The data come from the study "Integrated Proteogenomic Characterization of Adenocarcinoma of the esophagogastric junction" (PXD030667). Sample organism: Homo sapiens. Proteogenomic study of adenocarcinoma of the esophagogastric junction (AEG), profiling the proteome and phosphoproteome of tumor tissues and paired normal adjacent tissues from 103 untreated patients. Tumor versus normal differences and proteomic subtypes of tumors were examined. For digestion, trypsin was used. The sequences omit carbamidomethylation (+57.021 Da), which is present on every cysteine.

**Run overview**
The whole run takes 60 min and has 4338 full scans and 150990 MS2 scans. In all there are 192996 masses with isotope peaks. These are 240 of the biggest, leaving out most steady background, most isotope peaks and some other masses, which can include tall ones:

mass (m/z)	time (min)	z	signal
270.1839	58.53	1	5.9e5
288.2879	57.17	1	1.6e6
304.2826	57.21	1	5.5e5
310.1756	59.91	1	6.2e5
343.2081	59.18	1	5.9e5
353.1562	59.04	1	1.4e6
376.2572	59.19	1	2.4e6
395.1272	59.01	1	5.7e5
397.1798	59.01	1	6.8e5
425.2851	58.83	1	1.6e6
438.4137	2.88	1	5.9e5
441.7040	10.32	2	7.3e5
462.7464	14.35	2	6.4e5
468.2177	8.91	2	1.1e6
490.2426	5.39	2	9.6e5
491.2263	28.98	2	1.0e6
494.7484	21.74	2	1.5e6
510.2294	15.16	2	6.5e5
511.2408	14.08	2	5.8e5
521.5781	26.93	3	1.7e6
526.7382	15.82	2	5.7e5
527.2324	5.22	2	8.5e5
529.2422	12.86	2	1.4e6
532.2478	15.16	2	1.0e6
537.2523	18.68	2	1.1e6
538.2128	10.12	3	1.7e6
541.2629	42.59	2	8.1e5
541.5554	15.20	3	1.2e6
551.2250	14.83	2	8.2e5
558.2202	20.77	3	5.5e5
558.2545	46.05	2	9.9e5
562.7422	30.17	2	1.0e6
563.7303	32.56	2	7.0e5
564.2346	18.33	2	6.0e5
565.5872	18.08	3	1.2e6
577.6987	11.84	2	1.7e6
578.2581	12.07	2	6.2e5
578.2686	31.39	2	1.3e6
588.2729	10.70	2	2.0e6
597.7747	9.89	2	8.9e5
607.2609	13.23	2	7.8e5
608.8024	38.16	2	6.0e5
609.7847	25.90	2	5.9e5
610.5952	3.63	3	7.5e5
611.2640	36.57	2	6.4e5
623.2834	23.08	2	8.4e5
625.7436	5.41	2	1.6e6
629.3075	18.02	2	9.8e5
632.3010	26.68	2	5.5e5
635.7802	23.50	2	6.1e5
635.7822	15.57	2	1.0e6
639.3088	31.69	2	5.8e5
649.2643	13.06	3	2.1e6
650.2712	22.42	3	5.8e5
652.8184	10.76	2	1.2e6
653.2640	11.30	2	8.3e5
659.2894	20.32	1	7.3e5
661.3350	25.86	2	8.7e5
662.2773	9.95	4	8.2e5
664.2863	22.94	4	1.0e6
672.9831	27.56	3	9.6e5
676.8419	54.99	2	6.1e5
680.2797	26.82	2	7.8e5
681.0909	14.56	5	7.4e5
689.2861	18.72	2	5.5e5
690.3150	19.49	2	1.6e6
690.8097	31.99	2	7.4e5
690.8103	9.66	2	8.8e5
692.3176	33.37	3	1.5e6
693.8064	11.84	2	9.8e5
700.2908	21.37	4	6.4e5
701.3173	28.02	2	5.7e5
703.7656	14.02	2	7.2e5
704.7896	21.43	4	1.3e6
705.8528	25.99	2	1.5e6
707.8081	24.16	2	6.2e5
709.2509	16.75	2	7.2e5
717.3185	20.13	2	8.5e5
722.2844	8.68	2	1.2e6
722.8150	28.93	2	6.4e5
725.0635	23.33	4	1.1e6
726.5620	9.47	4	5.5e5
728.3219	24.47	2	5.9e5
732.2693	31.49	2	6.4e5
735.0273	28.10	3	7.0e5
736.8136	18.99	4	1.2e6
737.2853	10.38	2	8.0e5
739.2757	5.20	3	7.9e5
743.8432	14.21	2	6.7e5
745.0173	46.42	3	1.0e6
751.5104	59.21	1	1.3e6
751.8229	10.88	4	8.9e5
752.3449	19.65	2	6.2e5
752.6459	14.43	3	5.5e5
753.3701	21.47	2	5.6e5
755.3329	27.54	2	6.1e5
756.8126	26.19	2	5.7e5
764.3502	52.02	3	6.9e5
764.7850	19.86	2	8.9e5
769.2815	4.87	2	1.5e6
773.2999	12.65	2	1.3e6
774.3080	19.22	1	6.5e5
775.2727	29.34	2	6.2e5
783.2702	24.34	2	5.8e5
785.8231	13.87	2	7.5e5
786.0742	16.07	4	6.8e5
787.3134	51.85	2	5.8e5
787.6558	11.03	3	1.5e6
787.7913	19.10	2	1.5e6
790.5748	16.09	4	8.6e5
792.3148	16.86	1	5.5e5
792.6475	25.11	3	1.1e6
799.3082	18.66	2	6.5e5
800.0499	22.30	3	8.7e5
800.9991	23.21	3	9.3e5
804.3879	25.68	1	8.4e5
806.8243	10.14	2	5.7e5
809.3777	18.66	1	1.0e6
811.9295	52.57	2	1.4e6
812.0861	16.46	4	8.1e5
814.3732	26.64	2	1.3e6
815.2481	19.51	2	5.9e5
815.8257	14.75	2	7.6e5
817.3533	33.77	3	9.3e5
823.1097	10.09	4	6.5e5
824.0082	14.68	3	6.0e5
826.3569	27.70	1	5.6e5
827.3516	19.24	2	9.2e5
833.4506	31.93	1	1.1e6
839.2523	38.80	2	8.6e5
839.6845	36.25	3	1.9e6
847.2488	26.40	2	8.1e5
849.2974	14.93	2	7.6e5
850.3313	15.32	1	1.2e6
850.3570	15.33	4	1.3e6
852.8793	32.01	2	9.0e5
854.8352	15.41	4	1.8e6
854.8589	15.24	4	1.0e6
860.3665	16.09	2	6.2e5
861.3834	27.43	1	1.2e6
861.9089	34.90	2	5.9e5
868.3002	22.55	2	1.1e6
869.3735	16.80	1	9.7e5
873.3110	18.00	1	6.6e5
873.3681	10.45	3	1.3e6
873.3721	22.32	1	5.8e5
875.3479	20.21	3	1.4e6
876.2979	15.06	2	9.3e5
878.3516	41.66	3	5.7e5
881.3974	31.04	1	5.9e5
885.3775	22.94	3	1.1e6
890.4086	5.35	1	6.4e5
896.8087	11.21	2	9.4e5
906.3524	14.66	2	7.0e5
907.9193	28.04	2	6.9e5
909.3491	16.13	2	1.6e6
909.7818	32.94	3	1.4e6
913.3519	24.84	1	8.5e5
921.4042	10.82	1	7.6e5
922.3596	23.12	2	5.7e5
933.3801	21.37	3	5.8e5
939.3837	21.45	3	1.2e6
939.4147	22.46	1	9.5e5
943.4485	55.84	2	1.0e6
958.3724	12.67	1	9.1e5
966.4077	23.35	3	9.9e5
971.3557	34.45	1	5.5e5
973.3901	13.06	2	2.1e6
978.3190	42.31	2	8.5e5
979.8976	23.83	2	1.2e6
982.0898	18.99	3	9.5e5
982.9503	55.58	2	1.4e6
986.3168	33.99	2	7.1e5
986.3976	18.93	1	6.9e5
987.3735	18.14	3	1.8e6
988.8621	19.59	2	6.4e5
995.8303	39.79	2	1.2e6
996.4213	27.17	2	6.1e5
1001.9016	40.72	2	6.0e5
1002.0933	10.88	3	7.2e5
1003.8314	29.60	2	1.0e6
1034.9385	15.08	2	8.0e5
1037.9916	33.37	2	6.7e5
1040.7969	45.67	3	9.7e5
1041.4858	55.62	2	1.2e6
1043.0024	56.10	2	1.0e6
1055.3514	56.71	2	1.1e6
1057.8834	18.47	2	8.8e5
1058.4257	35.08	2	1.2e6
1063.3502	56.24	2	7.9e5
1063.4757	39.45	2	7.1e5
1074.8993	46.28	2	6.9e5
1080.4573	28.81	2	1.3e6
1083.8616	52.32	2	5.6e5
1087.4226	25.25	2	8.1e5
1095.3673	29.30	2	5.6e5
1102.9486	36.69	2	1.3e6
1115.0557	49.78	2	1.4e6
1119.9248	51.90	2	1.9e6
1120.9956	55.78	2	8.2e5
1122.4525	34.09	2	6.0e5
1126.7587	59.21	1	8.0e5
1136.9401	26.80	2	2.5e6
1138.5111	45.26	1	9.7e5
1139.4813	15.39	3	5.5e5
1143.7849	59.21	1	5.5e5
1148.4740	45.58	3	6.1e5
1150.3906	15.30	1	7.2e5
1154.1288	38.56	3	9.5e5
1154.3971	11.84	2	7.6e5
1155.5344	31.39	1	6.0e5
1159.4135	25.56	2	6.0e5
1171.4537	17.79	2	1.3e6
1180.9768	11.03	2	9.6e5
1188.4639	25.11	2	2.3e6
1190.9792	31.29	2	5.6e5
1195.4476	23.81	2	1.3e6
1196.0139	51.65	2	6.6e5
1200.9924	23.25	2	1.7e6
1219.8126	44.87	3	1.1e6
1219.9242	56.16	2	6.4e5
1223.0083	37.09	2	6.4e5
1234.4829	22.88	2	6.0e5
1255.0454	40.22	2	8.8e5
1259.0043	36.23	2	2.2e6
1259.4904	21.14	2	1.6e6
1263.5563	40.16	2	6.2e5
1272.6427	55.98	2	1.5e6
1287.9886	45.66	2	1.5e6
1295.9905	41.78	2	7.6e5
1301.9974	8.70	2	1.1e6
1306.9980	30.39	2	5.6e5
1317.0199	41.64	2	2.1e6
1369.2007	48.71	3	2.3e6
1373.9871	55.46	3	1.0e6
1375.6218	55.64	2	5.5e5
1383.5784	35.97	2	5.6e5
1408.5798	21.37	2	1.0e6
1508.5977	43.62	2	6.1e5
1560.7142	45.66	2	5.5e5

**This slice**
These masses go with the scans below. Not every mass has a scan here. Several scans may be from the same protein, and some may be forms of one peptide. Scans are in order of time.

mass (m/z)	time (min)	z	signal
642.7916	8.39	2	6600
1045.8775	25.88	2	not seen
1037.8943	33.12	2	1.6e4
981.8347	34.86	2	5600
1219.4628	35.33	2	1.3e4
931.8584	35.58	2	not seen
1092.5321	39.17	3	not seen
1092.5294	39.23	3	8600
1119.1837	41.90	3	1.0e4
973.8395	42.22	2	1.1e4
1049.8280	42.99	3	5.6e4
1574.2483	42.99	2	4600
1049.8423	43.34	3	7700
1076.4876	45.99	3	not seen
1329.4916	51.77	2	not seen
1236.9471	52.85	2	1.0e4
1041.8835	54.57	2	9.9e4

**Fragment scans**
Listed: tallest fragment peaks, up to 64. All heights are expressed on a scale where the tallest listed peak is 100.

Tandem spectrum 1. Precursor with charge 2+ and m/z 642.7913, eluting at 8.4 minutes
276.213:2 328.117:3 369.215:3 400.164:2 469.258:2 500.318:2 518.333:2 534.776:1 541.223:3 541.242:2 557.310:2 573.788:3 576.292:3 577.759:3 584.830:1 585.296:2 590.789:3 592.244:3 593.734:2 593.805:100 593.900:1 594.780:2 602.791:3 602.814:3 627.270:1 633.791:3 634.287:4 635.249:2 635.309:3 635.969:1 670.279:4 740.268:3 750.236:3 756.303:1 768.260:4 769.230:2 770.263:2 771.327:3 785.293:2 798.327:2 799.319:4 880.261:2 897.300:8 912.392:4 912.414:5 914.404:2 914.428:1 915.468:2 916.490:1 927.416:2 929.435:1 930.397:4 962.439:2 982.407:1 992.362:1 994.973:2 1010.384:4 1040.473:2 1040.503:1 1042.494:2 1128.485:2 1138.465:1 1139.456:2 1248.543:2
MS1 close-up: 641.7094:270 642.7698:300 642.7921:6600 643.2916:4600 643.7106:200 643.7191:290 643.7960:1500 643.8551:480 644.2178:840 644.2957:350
Rank 1: RDAS[Phospho]EEELKK [99%]
From: DnaJ homolog subfamily C member 21 (DNAJC21, Q5F1R6)
Interpreted peaks: [(1128.485, "y9"), (768.260, "b6"), (897.300, "b7"), (1010.384, "b8"), (541.242, "b5-H3PO4"), (670.279, "b6-H3PO4"), (799.319, "b7-H3PO4"), (400.164, "b7-H3PO4++"), (912.414, "b8-H3PO4"), (1040.503, "b9-H3PO4"), (593.805, "precursor-H3PO4++"), (633.791, "precursor-H2O++"), (634.287, "precursor-NH3++")]

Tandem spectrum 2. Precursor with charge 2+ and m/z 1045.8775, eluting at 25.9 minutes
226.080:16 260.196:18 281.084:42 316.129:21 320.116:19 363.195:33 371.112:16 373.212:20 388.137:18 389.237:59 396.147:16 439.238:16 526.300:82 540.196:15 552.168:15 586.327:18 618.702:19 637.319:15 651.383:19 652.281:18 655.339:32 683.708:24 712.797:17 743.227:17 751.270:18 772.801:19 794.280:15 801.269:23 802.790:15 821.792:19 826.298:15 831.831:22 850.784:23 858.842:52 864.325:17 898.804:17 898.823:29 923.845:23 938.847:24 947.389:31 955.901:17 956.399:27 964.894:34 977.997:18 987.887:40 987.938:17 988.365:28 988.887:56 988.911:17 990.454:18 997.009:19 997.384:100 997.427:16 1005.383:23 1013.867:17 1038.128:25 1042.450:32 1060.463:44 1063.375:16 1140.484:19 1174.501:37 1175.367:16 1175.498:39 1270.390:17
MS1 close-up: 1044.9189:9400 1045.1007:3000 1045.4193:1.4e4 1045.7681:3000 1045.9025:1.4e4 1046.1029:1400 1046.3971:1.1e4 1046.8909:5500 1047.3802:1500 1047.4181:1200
Rank 1: EFGDGS[Phospho]DENEM[Oxidation]EEHELK [99%]
From: DnaJ homolog subfamily C member 21 (DNAJC21, Q5F1R6)
Interpreted peaks: [(260.196, "y2"), (389.237, "y3"), (526.300, "y4"), (655.339, "y5"), (1060.463, "y8"), (1174.501, "y9"), (652.281, "y10++"), (821.792, "y13++"), (637.319, "y5-H2O"), (1042.450, "y8-H2O"), (772.801, "y13-H3PO4++"), (858.842, "y15-H3PO4++"), (898.823, "y15-H2O++"), (316.129, "b3-H2O"), (802.790, "b14-H3PO4++"), (923.845, "b16-H3PO4++"), (396.147, "internal EEH"), (1175.498, "y9 13C")]

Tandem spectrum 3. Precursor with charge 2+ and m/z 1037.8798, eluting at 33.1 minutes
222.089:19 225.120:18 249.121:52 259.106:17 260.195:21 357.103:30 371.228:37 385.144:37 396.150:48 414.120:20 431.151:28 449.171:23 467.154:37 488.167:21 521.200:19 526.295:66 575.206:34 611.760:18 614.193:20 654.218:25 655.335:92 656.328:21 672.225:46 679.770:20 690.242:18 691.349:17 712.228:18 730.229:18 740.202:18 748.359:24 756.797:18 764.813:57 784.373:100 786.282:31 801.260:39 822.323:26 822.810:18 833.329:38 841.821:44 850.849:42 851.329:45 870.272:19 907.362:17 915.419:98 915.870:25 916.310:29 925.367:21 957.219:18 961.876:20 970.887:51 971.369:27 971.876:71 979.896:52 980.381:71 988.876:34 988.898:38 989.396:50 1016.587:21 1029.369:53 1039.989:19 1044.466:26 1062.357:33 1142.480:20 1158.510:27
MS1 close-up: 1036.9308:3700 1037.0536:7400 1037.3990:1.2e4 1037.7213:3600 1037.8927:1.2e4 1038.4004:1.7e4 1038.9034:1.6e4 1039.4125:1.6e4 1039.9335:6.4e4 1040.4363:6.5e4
Relative to scan 2, the neutral mass is about 16.00 Da lighter. Shared peaks include scan 2's y2, y4 and y5. Moved by the same mass: that scan's y8 to 1044.466, y9 to 1158.510.
Rank 1: EFGDGS[Phospho]DENEMEEHELK [99%]
From: DnaJ homolog subfamily C member 21 (DNAJC21, Q5F1R6)
Interpreted peaks: [(260.195, "y2"), (526.295, "y4"), (655.335, "y5"), (784.373, "y6"), (915.419, "y7"), (1044.466, "y8"), (1158.510, "y9"), (449.171, "b4"), (371.228, "y3-H2O"), (764.813, "y13-H3PO4++"), (822.323, "y14-H3PO4++"), (850.849, "y15-H3PO4++"), (259.106, "b2-H2O"), (431.151, "b4-H2O"), (488.167, "b5-H2O"), (575.206, "b6-H3PO4"), (690.242, "b7-H3PO4"), (1062.357, "b10-H3PO4"), (249.121, "a2"), (988.898, "precursor-H3PO4++"), (1029.369, "precursor-NH3++"), (396.150, "internal EEH"), (989.396, "precursor-H3PO4++ 13C")]

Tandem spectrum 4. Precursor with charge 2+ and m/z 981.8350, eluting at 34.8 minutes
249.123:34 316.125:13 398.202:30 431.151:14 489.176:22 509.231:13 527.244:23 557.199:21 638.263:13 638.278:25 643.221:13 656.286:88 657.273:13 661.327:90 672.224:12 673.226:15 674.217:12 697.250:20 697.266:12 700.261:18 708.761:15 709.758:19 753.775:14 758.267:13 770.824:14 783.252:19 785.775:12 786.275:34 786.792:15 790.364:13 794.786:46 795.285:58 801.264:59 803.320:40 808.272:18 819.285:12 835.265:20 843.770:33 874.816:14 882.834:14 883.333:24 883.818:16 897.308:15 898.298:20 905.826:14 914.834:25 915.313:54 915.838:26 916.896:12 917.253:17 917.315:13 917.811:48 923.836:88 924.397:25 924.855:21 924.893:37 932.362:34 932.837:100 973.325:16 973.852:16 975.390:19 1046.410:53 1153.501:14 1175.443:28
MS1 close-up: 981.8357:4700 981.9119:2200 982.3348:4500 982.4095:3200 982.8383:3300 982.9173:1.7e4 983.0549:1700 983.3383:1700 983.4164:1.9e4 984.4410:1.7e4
Against scan 2, this peptide measures about 128.08 Da lighter. Moved by the same mass: scan 2's y5 to 527.244 (y4 here), y8 to 932.362 (y7 here), y9 to 1046.410 (y8 here).
Rank 1: EFGDGS[Phospho]DENEM[Oxidation]EEHEL [99%]
From: DnaJ homolog subfamily C member 21 (DNAJC21, Q5F1R6)
Interpreted peaks: [(398.202, "y3"), (527.244, "y4"), (656.286, "y5"), (803.320, "y6"), (932.362, "y7"), (1046.410, "y8"), (1175.443, "y9"), (843.770, "y14++"), (917.315, "y15++"), (917.253, "b8"), (509.231, "y4-H2O"), (638.278, "y5-H2O"), (708.761, "y12-H3PO4++"), (794.786, "y14-H3PO4++"), (835.265, "y14-NH3++"), (316.125, "b3-H2O"), (431.151, "b4-H2O"), (249.123, "a2"), (932.837, "precursor-H3PO4++"), (795.285, "y14-H3PO4++ 13C")]

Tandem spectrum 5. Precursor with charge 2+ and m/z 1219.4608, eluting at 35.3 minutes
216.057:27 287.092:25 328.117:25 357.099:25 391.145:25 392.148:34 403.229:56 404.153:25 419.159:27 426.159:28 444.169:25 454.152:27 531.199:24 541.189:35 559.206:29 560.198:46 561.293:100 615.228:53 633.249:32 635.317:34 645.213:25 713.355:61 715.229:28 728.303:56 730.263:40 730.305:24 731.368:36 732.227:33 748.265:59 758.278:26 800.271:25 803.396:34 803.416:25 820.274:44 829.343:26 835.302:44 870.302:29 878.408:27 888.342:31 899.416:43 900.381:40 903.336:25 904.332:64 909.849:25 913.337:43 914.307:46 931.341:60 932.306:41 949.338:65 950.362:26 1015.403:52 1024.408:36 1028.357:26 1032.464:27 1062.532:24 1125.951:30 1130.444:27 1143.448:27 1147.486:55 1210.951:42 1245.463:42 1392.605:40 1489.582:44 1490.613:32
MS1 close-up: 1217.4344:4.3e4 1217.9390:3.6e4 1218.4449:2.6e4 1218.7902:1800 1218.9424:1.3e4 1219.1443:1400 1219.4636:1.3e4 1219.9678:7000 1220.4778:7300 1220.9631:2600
Rank 1: SSTDANGDSNPFDDDATS[Phospho]GTEVR [70%] / SSTDANGDSNPFDDDATSGT[Phospho]EVR [25%]
From: Protein kinase C and casein kinase substrate in neurons protein 2 (PACSIN2, Q9UNF0)
Interpreted peaks (first sequence): [(403.229, "y3"), (561.293, "y5"), (728.303, "y6"), (829.343, "y7"), (900.381, "y8"), (1015.403, "y9"), (1130.444, "y10"), (1245.463, "y11"), (1489.582, "y13"), (903.336, "y16++"), (1024.408, "y19++"), (391.145, "b4"), (633.249, "b7"), (748.265, "b8"), (835.302, "b9"), (949.338, "b10"), (731.368, "y7-H3PO4"), (1032.464, "y10-H3PO4"), (1147.486, "y11-H3PO4"), (444.169, "b5-H2O"), (559.206, "b6-NH3"), (615.228, "b7-H2O"), (730.263, "b8-H2O"), (931.341, "b10-H2O"), (932.306, "b10-NH3"), (1210.951, "precursor-NH3++")]

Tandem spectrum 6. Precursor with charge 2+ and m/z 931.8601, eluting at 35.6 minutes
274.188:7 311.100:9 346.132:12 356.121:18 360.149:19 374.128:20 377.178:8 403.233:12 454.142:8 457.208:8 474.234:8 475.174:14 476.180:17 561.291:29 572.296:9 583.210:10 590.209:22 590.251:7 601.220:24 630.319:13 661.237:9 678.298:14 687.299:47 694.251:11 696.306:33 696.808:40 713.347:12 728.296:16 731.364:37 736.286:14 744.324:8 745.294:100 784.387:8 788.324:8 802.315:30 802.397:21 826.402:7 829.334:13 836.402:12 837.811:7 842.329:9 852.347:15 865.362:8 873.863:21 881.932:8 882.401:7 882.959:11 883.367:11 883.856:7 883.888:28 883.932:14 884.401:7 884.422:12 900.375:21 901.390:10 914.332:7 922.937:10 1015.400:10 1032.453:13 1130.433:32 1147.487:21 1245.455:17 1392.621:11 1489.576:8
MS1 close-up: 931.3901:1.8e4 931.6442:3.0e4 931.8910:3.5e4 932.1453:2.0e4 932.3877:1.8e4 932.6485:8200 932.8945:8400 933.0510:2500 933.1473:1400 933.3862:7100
Rank 1: GDSNPFDDDATS[Phospho]GTEVR [90%] / GDSNPFDDDATSGT[Phospho]EVR [10%]
From: Protein kinase C and casein kinase substrate in neurons protein 2 (PACSIN2, Q9UNF0)
Interpreted peaks (first sequence): [(274.188, "y2"), (403.233, "y3"), (561.291, "y5"), (728.296, "y6"), (829.334, "y7"), (900.375, "y8"), (1015.400, "y9"), (1130.433, "y10"), (1245.455, "y11"), (1489.576, "y13"), (745.294, "y13++"), (802.315, "y14++"), (374.128, "b4"), (630.319, "y6-H3PO4"), (731.364, "y7-H3PO4"), (802.397, "y8-H3PO4"), (883.367, "y8-NH3"), (1032.453, "y10-H3PO4"), (1147.487, "y11-H3PO4"), (696.306, "y13-H3PO4++"), (736.286, "y13-H2O++"), (356.121, "b4-H2O"), (601.220, "b6-NH3"), (346.132, "a4"), (590.209, "internal PFDDD"), (696.808, "y13-H3PO4++ 13C")]

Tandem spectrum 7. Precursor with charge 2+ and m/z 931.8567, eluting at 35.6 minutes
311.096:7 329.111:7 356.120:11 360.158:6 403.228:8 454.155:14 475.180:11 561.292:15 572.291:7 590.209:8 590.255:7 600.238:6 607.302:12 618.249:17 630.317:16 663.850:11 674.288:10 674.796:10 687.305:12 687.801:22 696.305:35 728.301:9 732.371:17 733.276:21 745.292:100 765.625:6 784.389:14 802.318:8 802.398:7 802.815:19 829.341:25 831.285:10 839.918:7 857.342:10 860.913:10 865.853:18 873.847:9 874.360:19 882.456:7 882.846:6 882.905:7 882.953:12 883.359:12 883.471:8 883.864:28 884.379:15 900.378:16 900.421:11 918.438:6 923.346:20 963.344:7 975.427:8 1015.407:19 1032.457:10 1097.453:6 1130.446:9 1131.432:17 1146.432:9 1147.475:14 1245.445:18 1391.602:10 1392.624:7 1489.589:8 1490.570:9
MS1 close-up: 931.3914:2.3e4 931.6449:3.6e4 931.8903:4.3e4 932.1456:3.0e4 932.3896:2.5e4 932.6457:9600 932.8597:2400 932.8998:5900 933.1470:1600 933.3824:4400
The same precursor as scan 6 and at about the same time. Shared peaks include scan 6's y7, y8, y9, y10, y11, y13, y13++ and y14++.
Rank 1: GDSNPFDDDATS[Phospho]GTEVR [90%] / GDSNPFDDDATSGT[Phospho]EVR [5%]
From: Protein kinase C and casein kinase substrate in neurons protein 2 (PACSIN2, Q9UNF0)
Interpreted peaks (first sequence): [(403.228, "y3"), (561.292, "y5"), (728.301, "y6"), (829.341, "y7"), (900.378, "y8"), (1015.407, "y9"), (1130.446, "y10"), (1245.445, "y11"), (1489.589, "y13"), (745.292, "y13++"), (802.318, "y14++"), (618.249, "b6"), (733.276, "b7"), (963.344, "b9"), (630.317, "y6-H3PO4"), (802.398, "y8-H3PO4"), (883.359, "y8-NH3"), (1032.457, "y10-H3PO4"), (1147.475, "y11-H3PO4"), (1391.602, "y13-H3PO4"), (696.305, "y13-H3PO4++"), (356.120, "b4-H2O"), (454.155, "b5-NH3"), (600.238, "b6-H2O"), (831.285, "b8-NH3"), (590.255, "a6"), (923.346, "precursor-NH3++"), (475.180, "internal PFDD"), (590.209, "internal PFDDD")]

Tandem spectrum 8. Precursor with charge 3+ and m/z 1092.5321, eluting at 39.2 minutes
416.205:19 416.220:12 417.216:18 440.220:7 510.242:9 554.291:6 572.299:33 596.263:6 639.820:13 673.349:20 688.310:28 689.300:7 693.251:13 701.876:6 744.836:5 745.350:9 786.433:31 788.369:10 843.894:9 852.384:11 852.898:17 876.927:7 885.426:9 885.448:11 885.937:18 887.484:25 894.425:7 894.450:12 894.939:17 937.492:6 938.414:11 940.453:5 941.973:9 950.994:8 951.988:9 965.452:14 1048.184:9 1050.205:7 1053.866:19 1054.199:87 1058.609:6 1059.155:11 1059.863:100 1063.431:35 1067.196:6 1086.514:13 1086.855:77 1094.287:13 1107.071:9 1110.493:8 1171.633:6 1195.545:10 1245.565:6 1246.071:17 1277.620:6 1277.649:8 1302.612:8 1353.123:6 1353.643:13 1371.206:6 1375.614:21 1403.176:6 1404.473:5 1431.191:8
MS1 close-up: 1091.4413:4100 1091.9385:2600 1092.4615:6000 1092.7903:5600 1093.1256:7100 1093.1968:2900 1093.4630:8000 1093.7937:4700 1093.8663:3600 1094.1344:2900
Rank 1: KATDGVTLTGINQTGDQSLPSKPSSVS[Phospho]SYEK [35%] / KATDGVTLTGINQTGDQSLPSKPSSVSS[Phospho]YEK [30%] / KATDGVTLTGINQTGDQSLPSKPSSVSSY[Phospho]EK [10%] / KATDGVTLTGINQTGDQSLPSKPSS[Phospho]VSSYEK [10%]
From: a variant or close relative of Protein kinase C and casein kinase substrate in neurons protein 2 (PACSIN2, Q9UNF0)
Interpreted peaks (first sequence): [(693.251, "y5"), (1063.431, "y9"), (596.263, "y10++"), (1375.614, "y12"), (688.310, "y12++"), (788.369, "y14++"), (852.384, "y15++"), (938.414, "y17++"), (1245.565, "y23++"), (416.220, "b4"), (572.299, "b6"), (673.349, "b7"), (786.433, "b8"), (887.484, "b9"), (1171.633, "b12"), (894.450, "b18++"), (950.994, "b19++"), (1107.071, "b22++"), (965.452, "y9-H3PO4"), (1277.649, "y12-H3PO4"), (843.894, "y15-NH3++"), (554.291, "b6-H2O"), (885.426, "b18-H2O++"), (885.937, "b18-NH3++"), (941.973, "b19-H2O++"), (1059.863, "precursor-H3PO4+++"), (1086.514, "precursor-H2O+++"), (1086.855, "precursor-NH3+++"), (1246.071, "y23++ 13C")]

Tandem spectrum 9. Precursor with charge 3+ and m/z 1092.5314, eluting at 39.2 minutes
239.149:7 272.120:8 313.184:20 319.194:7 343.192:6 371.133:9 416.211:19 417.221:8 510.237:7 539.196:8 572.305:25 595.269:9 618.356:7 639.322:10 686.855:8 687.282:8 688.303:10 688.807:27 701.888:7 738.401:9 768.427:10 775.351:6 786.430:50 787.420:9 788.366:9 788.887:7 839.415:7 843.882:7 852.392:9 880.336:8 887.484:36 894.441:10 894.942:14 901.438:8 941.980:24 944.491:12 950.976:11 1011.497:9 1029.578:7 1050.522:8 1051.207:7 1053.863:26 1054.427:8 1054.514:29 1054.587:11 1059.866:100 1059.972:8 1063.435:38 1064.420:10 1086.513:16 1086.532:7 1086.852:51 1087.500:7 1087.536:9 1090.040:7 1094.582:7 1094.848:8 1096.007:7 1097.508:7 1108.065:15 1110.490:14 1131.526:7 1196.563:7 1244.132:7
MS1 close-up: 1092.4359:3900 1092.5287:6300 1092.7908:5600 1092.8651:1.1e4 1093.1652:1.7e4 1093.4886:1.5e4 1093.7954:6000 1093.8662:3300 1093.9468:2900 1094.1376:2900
Rank 1: KATDGVTLTGINQTGDQSLPSKPSSVS[Phospho]SYEK [40%] / KATDGVTLTGINQTGDQSLPSKPSSVSS[Phospho]YEK [35%] / KATDGVTLTGINQTGDQSLPSKPSS[Phospho]VSSYEK [5%] / KATDGVTLTGINQTGDQSLPSKPS[Phospho]SVSSYEK [5%]
From: a variant or close relative of Protein kinase C and casein kinase substrate in neurons protein 2 (PACSIN2, Q9UNF0)
Interpreted peaks (first sequence): [(1063.435, "y9"), (688.303, "y12++"), (788.366, "y14++"), (852.392, "y15++"), (416.211, "b4"), (572.305, "b6"), (786.430, "b8"), (887.484, "b9"), (944.491, "b10"), (894.441, "b18++"), (950.976, "b19++"), (595.269, "y5-H3PO4"), (639.322, "y12-H3PO4++"), (843.882, "y15-NH3++"), (1196.563, "y23-H3PO4++"), (768.427, "b8-H2O"), (941.980, "b19-H2O++"), (1059.866, "precursor-H3PO4+++"), (1086.532, "precursor-H2O+++"), (1086.852, "precursor-NH3+++"), (272.120, "internal DGV"), (313.184, "internal PSK"), (894.942, "b18++ 13C")]

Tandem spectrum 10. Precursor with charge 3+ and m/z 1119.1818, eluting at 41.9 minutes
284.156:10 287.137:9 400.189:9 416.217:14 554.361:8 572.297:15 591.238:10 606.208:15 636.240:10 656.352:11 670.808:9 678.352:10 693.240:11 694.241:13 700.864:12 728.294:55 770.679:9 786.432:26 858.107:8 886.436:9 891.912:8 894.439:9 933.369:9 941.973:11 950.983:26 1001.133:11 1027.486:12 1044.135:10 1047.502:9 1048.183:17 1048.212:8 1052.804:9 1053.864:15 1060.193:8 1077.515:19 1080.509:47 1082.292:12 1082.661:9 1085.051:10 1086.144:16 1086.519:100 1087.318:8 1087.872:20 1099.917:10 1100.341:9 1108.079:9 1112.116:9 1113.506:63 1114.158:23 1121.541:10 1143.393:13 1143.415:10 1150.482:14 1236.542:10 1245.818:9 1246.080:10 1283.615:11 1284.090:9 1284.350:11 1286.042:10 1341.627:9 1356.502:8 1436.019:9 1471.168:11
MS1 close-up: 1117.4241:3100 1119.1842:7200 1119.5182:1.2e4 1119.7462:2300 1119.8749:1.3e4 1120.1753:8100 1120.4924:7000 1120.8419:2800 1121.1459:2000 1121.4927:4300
Rank 1: KATDGVTLTGINQTGDQSLPSKPSS[Phospho]VSSY[Phospho]EK [35%] / KATDGVTLTGINQTGDQSLPSKPS[Phospho]SVSSY[Phospho]EK [25%] / KATDGVTLTGINQTGDQSLPSKPSS[Phospho]VSS[Phospho]YEK [5%] / KATDGVTLTGINQTGDQSLPSKPS[Phospho]SVSS[Phospho]YEK [5%]
From: a variant or close relative of Protein kinase C and casein kinase substrate in neurons protein 2 (PACSIN2, Q9UNF0), if the peptide is right
Interpreted peaks (first sequence): [(606.208, "y4"), (693.240, "y5"), (1143.393, "y9"), (636.240, "y10++"), (728.294, "y12++"), (1052.804, "y29+++"), (416.217, "b4"), (572.297, "b6"), (786.432, "b8"), (700.864, "b14++"), (894.439, "b18++"), (950.983, "b19++"), (1236.542, "y23-H3PO4++"), (284.156, "b3-NH3"), (941.973, "b19-H2O++"), (1086.519, "precursor-H3PO4+++"), (1113.506, "precursor-NH3+++")]

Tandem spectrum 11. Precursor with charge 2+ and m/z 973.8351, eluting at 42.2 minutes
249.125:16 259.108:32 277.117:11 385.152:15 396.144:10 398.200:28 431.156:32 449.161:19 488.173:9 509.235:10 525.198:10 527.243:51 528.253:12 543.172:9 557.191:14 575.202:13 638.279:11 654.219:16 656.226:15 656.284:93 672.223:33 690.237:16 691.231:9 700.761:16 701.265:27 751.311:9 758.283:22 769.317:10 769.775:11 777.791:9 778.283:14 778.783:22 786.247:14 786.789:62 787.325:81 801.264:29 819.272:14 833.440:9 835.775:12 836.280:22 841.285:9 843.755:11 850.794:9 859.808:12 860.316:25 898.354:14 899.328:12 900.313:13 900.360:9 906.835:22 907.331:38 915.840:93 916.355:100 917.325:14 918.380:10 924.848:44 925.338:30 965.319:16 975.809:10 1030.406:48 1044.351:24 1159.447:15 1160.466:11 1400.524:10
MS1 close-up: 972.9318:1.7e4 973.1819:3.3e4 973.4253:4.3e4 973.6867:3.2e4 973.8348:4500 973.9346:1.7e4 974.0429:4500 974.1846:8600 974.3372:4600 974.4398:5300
Relative to scan 4, the neutral mass is about 16.00 Da lighter. The peaks in common include that scan's y3, y4 and y5. Shifted by that mass, divided by the ion's charge: that scan's y6 to 787.325, y7 to 916.355, y8 to 1030.406, y9 to 1159.447, y14++ to 835.775.
Rank 1: EFGDGS[Phospho]DENEMEEHEL [99%]
From: DnaJ homolog subfamily C member 21 (DNAJC21, Q5F1R6)
Interpreted peaks: [(398.200, "y3"), (527.243, "y4"), (656.284, "y5"), (787.325, "y6"), (916.355, "y7"), (1030.406, "y8"), (1159.447, "y9"), (835.775, "y14++"), (277.117, "b2"), (449.161, "b4"), (843.755, "b14++"), (509.235, "y4-H2O"), (638.279, "y5-H2O"), (769.317, "y6-H2O"), (898.354, "y7-H2O"), (1400.524, "y12-H3PO4"), (700.761, "y12-H3PO4++"), (758.283, "y13-H3PO4++"), (786.789, "y14-H3PO4++"), (860.316, "y15-H3PO4++"), (900.313, "y15-H2O++"), (259.108, "b2-H2O"), (431.156, "b4-H2O"), (488.173, "b5-H2O"), (575.202, "b6-H3PO4"), (690.237, "b7-H3PO4"), (819.272, "b8-H3PO4"), (249.125, "a2"), (924.848, "precursor-H3PO4++"), (965.319, "precursor-NH3++"), (701.265, "y12-H3PO4++ 13C"), (836.280, "y14++ 13C")]

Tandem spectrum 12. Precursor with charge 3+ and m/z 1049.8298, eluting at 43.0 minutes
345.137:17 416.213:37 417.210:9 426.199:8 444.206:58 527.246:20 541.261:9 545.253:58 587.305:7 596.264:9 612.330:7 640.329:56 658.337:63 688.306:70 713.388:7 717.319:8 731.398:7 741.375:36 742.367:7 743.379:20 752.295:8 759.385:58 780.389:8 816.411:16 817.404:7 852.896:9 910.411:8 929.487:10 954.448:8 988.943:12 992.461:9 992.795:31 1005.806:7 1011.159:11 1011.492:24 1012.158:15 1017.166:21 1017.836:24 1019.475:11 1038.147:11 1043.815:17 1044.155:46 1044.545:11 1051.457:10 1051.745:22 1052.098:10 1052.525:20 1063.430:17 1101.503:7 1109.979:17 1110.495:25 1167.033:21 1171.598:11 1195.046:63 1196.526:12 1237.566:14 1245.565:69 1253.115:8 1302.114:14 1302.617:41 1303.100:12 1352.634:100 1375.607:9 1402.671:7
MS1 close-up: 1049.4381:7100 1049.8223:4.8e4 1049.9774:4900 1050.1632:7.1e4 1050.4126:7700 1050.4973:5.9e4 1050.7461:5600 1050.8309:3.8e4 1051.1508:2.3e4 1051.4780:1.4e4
Rank 1: ATDGVTLTGINQTGDQSLPSKPSSVSSY[Phospho]EK [90%]
From: a variant or close relative of Protein kinase C and casein kinase substrate in neurons protein 2 (PACSIN2, Q9UNF0)
Interpreted peaks: [(1063.430, "y9"), (596.264, "y10++"), (1375.607, "y12"), (688.306, "y12++"), (988.943, "y18++"), (1109.979, "y20++"), (1195.046, "y22++"), (1245.565, "y23++"), (1302.114, "y24++"), (1352.634, "y25++"), (992.461, "y28+++"), (345.137, "b4"), (444.206, "b5"), (545.253, "b6"), (658.337, "b7"), (759.385, "b8"), (816.411, "b9"), (929.487, "b10"), (1171.598, "b12"), (426.199, "b5-H2O"), (527.246, "b6-H2O"), (640.329, "b7-H2O"), (741.375, "b8-H2O"), (416.213, "a5"), (1017.166, "precursor-H3PO4+++"), (1043.815, "precursor-H2O+++"), (1044.155, "precursor-NH3+++"), (992.795, "y28+++ 13C"), (1302.617, "y24++ 13C")]

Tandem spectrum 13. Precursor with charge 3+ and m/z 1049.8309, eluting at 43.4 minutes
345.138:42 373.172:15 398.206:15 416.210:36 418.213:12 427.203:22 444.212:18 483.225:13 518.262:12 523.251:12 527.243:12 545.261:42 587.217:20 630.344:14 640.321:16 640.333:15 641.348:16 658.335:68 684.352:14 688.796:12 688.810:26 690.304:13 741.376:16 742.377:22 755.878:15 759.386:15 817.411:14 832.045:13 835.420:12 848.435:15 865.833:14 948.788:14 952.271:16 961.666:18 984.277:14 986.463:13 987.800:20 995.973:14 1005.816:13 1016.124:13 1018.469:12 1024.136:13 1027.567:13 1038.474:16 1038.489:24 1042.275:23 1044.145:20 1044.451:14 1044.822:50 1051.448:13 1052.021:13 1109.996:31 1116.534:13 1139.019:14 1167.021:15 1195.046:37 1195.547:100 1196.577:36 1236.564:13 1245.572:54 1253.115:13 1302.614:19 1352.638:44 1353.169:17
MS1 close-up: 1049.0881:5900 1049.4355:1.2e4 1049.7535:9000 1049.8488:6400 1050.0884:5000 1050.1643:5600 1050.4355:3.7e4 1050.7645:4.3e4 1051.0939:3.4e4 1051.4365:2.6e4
Rank 1: ATDGVTLTGINQTGDQSLPS[Phospho]KPSSVSSYEK [20%] / ATDGVTLTGINQTGDQSLPSKPS[Phospho]SVSSYEK [10%] / ATDGVTLTGINQTGDQSLPSKPSS[Phospho]VSSYEK [10%] / ATDGVTLTGINQTGDQS[Phospho]LPSKPSSVSSYEK [10%]
From: a variant or close relative of Protein kinase C and casein kinase substrate in neurons protein 2 (PACSIN2, Q9UNF0), if the peptide is right
Interpreted peaks (first sequence): [(1109.996, "y20++"), (1195.046, "y22++"), (1245.572, "y23++"), (1352.638, "y25++"), (345.138, "b4"), (444.212, "b5"), (545.261, "b6"), (658.335, "b7"), (759.386, "b8"), (483.225, "y9-H2O++"), (1044.451, "y19-NH3++"), (1196.577, "y23-H3PO4++"), (1236.564, "y23-H2O++"), (1253.115, "y24-H3PO4++"), (1353.169, "y26-H3PO4++"), (527.243, "b6-H2O"), (640.333, "b7-H2O"), (741.376, "b8-H2O"), (1302.614, "b26-H2O++"), (630.344, "a7"), (1044.145, "precursor-NH3+++"), (373.172, "internal TDGV"), (1195.547, "y22++ 13C")]

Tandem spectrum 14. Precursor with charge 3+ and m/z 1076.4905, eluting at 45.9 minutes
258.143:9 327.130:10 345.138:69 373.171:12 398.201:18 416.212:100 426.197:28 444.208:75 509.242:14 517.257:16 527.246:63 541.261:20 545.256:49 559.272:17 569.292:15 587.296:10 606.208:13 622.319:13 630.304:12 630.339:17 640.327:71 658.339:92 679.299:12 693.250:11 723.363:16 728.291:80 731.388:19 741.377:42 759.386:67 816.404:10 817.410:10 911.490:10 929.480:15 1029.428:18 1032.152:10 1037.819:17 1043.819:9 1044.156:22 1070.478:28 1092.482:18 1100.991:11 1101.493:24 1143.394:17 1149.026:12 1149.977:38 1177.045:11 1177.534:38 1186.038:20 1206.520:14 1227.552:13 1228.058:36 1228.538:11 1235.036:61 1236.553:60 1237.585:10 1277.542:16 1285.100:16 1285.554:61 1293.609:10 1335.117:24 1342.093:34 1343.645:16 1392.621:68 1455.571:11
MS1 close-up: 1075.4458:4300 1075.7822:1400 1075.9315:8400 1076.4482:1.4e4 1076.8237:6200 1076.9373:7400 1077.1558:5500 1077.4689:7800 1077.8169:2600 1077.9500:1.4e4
Rank 1: ATDGVTLTGINQTGDQSLPSKPSS[Phospho]VSSY[Phospho]EK [20%] / ATDGVTLTGINQTGDQSLPSKPSS[Phospho]VSS[Phospho]YEK [15%] / ATDGVTLTGINQTGDQSLPSKPS[Phospho]SVSSY[Phospho]EK [10%] / ATDGVTLTGINQTGDQSLPSKPS[Phospho]SVSS[Phospho]YEK [10%]
From: a variant or close relative of Protein kinase C and casein kinase substrate in neurons protein 2 (PACSIN2, Q9UNF0), if the peptide is right
Interpreted peaks (first sequence): [(606.208, "y4"), (693.250, "y5"), (1143.394, "y9"), (1455.571, "y12"), (728.291, "y12++"), (1149.977, "y20++"), (1206.520, "y21++"), (1235.036, "y22++"), (1285.554, "y23++"), (1342.093, "y24++"), (1392.621, "y25++"), (345.138, "b4"), (444.208, "b5"), (545.256, "b6"), (658.339, "b7"), (759.386, "b8"), (816.404, "b9"), (929.480, "b10"), (258.143, "y2-H2O"), (679.299, "y12-H3PO4++"), (1100.991, "y20-H3PO4++"), (1186.038, "y22-H3PO4++"), (1236.553, "y23-H3PO4++"), (1343.645, "y25-H3PO4++"), (327.130, "b4-H2O"), (426.197, "b5-H2O"), (527.246, "b6-H2O"), (640.327, "b7-H2O"), (741.377, "b8-H2O"), (911.490, "b10-H2O"), (416.212, "a5"), (517.257, "a6"), (630.339, "a7"), (731.388, "a8"), (1043.819, "precursor-H3PO4+++"), (1070.478, "precursor-H2O+++"), (373.171, "internal TDGV"), (817.410, "b9 13C"), (1044.156, "precursor-H3PO4+++ 13C"), (1101.493, "y20-H3PO4++ 13C")]

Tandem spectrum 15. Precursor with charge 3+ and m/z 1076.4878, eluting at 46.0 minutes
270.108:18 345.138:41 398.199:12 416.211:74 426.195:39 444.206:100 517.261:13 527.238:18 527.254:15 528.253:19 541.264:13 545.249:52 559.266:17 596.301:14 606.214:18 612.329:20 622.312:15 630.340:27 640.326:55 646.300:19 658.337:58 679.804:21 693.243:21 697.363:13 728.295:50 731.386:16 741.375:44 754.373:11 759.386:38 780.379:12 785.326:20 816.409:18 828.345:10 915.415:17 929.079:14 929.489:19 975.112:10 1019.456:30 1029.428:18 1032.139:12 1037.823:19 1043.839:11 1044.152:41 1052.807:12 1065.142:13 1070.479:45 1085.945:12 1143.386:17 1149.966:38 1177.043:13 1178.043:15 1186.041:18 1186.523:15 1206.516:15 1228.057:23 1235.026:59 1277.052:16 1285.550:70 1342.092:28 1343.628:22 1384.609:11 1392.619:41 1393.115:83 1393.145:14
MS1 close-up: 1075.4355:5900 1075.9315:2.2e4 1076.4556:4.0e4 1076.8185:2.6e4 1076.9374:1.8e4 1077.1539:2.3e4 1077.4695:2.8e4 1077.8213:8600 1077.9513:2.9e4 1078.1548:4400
Rank 1: ATDGVTLTGINQTGDQSLPSKPSS[Phospho]VSSY[Phospho]EK [25%] / ATDGVTLTGINQTGDQSLPSKPS[Phospho]SVSSY[Phospho]EK [20%] / ATDGVTLTGINQTGDQSLPSKPSS[Phospho]VSS[Phospho]YEK [15%] / ATDGVTLTGINQTGDQSLPSKPS[Phospho]SVSS[Phospho]YEK [10%]
From: a variant or close relative of Protein kinase C and casein kinase substrate in neurons protein 2 (PACSIN2, Q9UNF0), if the peptide is right
Interpreted peaks (first sequence): [(606.214, "y4"), (693.243, "y5"), (1143.386, "y9"), (728.295, "y12++"), (828.345, "y14++"), (1149.966, "y20++"), (1206.516, "y21++"), (1235.026, "y22++"), (1285.550, "y23++"), (1342.092, "y24++"), (1392.619, "y25++"), (1052.807, "y29+++"), (345.138, "b4"), (444.206, "b5"), (545.249, "b6"), (658.337, "b7"), (759.386, "b8"), (816.409, "b9"), (929.489, "b10"), (1186.041, "y22-H3PO4++"), (1343.628, "y25-H3PO4++"), (1393.145, "y26-H3PO4++"), (270.108, "b3-H2O"), (426.195, "b5-H2O"), (527.238, "b6-H2O"), (640.326, "b7-H2O"), (741.375, "b8-H2O"), (416.211, "a5"), (517.261, "a6"), (630.340, "a7"), (731.386, "a8"), (1070.479, "precursor-H2O+++"), (1393.115, "y25++ 13C")]

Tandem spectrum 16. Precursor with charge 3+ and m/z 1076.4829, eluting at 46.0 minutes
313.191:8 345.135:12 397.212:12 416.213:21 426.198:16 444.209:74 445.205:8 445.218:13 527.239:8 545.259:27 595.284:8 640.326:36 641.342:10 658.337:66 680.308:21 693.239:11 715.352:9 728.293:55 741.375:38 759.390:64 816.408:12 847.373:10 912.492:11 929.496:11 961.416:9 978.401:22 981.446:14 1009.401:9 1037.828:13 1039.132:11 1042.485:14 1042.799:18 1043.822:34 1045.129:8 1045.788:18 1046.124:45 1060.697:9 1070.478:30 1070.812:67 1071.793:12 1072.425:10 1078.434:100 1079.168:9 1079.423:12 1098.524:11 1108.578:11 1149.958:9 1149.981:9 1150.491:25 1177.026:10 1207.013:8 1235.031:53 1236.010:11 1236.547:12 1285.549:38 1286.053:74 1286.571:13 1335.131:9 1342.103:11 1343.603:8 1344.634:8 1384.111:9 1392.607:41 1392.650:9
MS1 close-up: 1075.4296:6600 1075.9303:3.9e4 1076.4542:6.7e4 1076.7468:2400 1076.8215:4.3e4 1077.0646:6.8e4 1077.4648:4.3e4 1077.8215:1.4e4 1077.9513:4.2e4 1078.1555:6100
Rank 1: ATDGVTLTGINQTGDQSLPS[Phospho]KPSSVS[Phospho]SYEK [10%] / ATDGVTLTGINQTGDQSLPS[Phospho]KPSS[Phospho]VSSYEK [10%] / ATDGVTLTGINQTGDQSLPSKPS[Phospho]SVS[Phospho]SYEK [10%] / ATDGVTLTGINQTGDQSLPS[Phospho]KPS[Phospho]SVSSYEK [10%]
From: a variant or close relative of Protein kinase C and casein kinase substrate in neurons protein 2 (PACSIN2, Q9UNF0), if the peptide is right
Interpreted peaks (first sequence): [(693.239, "y5"), (728.293, "y12++"), (978.401, "y17++"), (1149.981, "y20++"), (1235.031, "y22++"), (1285.549, "y23++"), (1342.103, "y24++"), (1392.607, "y25++"), (345.135, "b4"), (444.209, "b5"), (545.259, "b6"), (658.337, "b7"), (759.390, "b8"), (816.408, "b9"), (929.496, "b10"), (1236.547, "y23-H3PO4++"), (1384.111, "y25-NH3++"), (426.198, "b5-H2O"), (527.239, "b6-H2O"), (640.326, "b7-H2O"), (741.375, "b8-H2O"), (416.213, "a5"), (1043.822, "precursor-H3PO4+++"), (1070.478, "precursor-H2O+++"), (1070.812, "precursor-NH3+++"), (1150.491, "y20++ 13C"), (1286.053, "y23++ 13C")]

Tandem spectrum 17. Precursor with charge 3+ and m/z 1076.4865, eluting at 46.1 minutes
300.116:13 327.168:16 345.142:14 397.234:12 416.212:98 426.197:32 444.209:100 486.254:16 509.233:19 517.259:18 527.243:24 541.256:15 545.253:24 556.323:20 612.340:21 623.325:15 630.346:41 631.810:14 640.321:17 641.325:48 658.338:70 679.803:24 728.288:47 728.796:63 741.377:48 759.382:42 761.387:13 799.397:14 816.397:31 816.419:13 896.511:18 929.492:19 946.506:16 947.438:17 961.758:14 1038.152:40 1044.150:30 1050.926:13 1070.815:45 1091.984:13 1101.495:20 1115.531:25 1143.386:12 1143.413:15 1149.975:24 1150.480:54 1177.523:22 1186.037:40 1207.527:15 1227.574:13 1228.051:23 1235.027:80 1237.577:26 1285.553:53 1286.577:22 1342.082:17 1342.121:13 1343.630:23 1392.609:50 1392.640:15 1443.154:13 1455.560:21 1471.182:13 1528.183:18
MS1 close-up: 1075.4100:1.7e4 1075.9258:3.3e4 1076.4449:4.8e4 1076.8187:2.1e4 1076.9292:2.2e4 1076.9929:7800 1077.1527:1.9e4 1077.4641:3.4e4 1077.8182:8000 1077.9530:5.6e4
Rank 1: ATDGVTLTGINQTGDQSLPSKPS[Phospho]S[Phospho]VSSYEK [15%] / ATDGVTLTGINQTGDQSLPSKPSS[Phospho]VS[Phospho]SYEK [15%] / ATDGVTLTGINQTGDQSLPSKPSS[Phospho]VSS[Phospho]YEK [15%] / ATDGVTLTGINQTGDQSLPSKPS[Phospho]SVS[Phospho]SYEK [10%]
From: a variant or close relative of Protein kinase C and casein kinase substrate in neurons protein 2 (PACSIN2, Q9UNF0), if the peptide is right
Interpreted peaks (first sequence): [(1143.413, "y9"), (1455.560, "y12"), (728.288, "y12++"), (1149.975, "y20++"), (1235.027, "y22++"), (1285.553, "y23++"), (1342.082, "y24++"), (1392.609, "y25++"), (1528.183, "y28++"), (345.142, "b4"), (444.209, "b5"), (545.253, "b6"), (658.338, "b7"), (759.382, "b8"), (816.419, "b9"), (929.492, "b10"), (509.233, "y4-NH3"), (1186.037, "y22-H3PO4++"), (1343.630, "y25-H3PO4++"), (426.197, "b5-H2O"), (527.243, "b6-H2O"), (640.321, "b7-H2O"), (741.377, "b8-H2O"), (416.212, "a5"), (517.259, "a6"), (630.346, "a7"), (1070.815, "precursor-NH3+++"), (728.796, "y12++ 13C"), (1150.480, "y20++ 13C")]

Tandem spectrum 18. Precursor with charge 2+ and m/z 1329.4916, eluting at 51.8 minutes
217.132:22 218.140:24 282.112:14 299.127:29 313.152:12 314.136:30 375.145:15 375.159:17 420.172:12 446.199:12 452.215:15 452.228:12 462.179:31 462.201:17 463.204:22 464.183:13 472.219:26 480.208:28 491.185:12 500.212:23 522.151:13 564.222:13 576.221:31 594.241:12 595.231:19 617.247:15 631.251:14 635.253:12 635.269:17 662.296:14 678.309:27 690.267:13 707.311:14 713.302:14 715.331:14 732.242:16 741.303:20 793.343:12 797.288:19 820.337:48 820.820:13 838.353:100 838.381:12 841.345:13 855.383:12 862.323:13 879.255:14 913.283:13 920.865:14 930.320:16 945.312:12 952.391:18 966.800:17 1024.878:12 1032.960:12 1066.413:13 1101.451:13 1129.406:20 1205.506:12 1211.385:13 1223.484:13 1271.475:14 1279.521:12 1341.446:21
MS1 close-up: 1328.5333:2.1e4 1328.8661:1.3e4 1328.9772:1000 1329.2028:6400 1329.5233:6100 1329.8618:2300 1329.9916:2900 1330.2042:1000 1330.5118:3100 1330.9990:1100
Rank 1: TQSYPTDWS[Phospho]DDESNNPFSSTDAN [45%] / TQSYPTDWSDDES[Phospho]NNPFSSTDAN [40%]
From: Protein kinase C and casein kinase substrate in neurons protein 2 (PACSIN2, Q9UNF0)
Interpreted peaks (first sequence): [(420.172, "y4"), (594.241, "y6"), (741.303, "y7"), (838.353, "y8"), (952.391, "y9"), (480.208, "b4"), (678.309, "b6"), (793.343, "b7"), (576.221, "y6-H2O"), (820.337, "y8-H2O"), (462.201, "b4-H2O"), (452.215, "a4"), (314.136, "internal PTD"), (446.199, "internal NPFS"), (500.212, "internal PTDW"), (635.269, "internal PFSSTD")]

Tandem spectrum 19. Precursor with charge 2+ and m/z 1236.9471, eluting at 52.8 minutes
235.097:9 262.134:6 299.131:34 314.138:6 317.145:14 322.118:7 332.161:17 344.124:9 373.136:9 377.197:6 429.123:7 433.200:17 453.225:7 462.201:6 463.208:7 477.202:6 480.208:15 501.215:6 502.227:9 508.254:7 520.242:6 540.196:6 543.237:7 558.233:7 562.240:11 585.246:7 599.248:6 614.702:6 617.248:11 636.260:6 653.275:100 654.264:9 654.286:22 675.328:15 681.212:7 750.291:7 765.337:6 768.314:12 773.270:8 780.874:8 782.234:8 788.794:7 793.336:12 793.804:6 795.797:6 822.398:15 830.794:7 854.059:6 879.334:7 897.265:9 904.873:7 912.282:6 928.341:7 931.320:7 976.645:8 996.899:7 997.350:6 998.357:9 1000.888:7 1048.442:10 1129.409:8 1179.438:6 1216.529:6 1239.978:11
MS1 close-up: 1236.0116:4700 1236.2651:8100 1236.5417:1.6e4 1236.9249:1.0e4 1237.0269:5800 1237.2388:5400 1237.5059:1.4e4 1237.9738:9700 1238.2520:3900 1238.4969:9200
Rank 1: TQSYPTDWS[Phospho]DDESNNPFSSTD [50%] / TQSYPTDWSDDES[Phospho]NNPFSSTD [35%]
From: Protein kinase C and casein kinase substrate in neurons protein 2 (PACSIN2, Q9UNF0)
Interpreted peaks (first sequence): [(653.275, "y6"), (317.145, "b3"), (480.208, "b4"), (793.336, "b7"), (750.291, "y7-NH3"), (299.131, "b3-H2O"), (462.201, "b4-H2O"), (1048.442, "b9-H3PO4"), (765.337, "a7"), (332.161, "internal PFS"), (520.242, "internal PFSST"), (782.234, "internal PTDWS[Phospho]D")]

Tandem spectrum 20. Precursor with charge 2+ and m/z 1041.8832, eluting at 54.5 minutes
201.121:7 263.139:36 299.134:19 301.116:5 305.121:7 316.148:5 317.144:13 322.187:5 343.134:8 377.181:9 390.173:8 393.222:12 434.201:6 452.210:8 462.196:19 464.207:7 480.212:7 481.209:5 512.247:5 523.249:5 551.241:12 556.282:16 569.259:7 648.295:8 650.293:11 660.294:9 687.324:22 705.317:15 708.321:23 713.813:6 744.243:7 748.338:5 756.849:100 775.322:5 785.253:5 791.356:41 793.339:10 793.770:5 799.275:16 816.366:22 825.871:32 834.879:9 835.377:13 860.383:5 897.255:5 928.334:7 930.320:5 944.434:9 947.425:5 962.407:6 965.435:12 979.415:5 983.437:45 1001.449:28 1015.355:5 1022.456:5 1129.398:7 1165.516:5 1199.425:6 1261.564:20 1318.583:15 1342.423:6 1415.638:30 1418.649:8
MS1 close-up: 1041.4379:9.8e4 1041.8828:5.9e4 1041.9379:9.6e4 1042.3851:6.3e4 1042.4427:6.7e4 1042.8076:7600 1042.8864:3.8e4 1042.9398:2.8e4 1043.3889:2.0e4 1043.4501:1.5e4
Rank 1: TQSYPTDWSDDES[Phospho]NNPF [45%] / TQSYPTDWS[Phospho]DDESNNPF [40%]
From: Protein kinase C and casein kinase substrate in neurons protein 2 (PACSIN2, Q9UNF0)
Interpreted peaks (first sequence): [(263.139, "y2"), (377.181, "y3"), (317.144, "b3"), (480.212, "b4"), (793.339, "b7"), (979.415, "b8"), (299.134, "b3-H2O"), (462.196, "b4-H2O"), (660.294, "b6-H2O"), (775.322, "b7-H2O"), (452.210, "a4")]

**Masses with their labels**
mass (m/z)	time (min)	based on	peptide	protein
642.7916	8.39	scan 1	RDAS[Phospho]EEELKK	DNAJC21
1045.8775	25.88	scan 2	EFGDGS[Phospho]DENEM[Oxidation]EEHELK	DNAJC21
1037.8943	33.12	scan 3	EFGDGS[Phospho]DENEMEEHELK	DNAJC21
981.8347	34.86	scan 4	EFGDGS[Phospho]DENEM[Oxidation]EEHEL	DNAJC21
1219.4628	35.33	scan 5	SSTDANGDSNPFDDDATS[Phospho]GTEVR (site uncertain)	PACSIN2
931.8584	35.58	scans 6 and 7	GDSNPFDDDATS[Phospho]GTEVR (site uncertain)	PACSIN2
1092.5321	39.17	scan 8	KATDGVTLTGINQTGDQSLPSKPSSVS[Phospho]SYEK (site uncertain)	a variant or close relative of PACSIN2
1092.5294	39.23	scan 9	KATDGVTLTGINQTGDQSLPSKPSSVS[Phospho]SYEK (site uncertain)	a variant or close relative of PACSIN2
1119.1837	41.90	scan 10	KATDGVTLTGINQTGDQSLPSKPSS[Phospho]VSSY[Phospho]EK (only a guess)	a variant or close relative of PACSIN2, if the peptide is right
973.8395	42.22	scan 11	EFGDGS[Phospho]DENEMEEHEL	DNAJC21
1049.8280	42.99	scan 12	ATDGVTLTGINQTGDQSLPSKPSSVSSY[Phospho]EK	a variant or close relative of PACSIN2
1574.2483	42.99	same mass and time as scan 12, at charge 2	ATDGVTLTGINQTGDQSLPSKPSSVSSY[Phospho]EK	a variant or close relative of PACSIN2
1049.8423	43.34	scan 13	ATDGVTLTGINQTGDQSLPS[Phospho]KPSSVSSYEK (only a guess)	a variant or close relative of PACSIN2, if the peptide is right
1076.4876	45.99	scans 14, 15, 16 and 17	ATDGVTLTGINQTGDQSLPSKPSS[Phospho]VSSY[Phospho]EK (only a guess)	a variant or close relative of PACSIN2, if the peptide is right
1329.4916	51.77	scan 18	TQSYPTDWS[Phospho]DDESNNPFSSTDAN (site uncertain)	PACSIN2
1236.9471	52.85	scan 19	TQSYPTDWS[Phospho]DDESNNPFSSTD (site uncertain)	PACSIN2
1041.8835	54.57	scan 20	TQSYPTDWSDDES[Phospho]NNPF (site uncertain)	PACSIN2

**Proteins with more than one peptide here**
- Scans 1, 2, 3, 4 and 11: 3 peptides of DnaJ homolog subfamily C member 21 (DNAJC21, Q5F1R6). These scans cover residues 12-21 and 278-294 of its 531 residues.
- Scans 5, 6, 7, 8, 9, 12, 18, 19 and 20: 7 peptides of Protein kinase C and casein kinase substrate in neurons protein 2 (PACSIN2, Q9UNF0) or of its close relatives. Scans 10, 13, 14, 15, 16 and 17 may belong here too.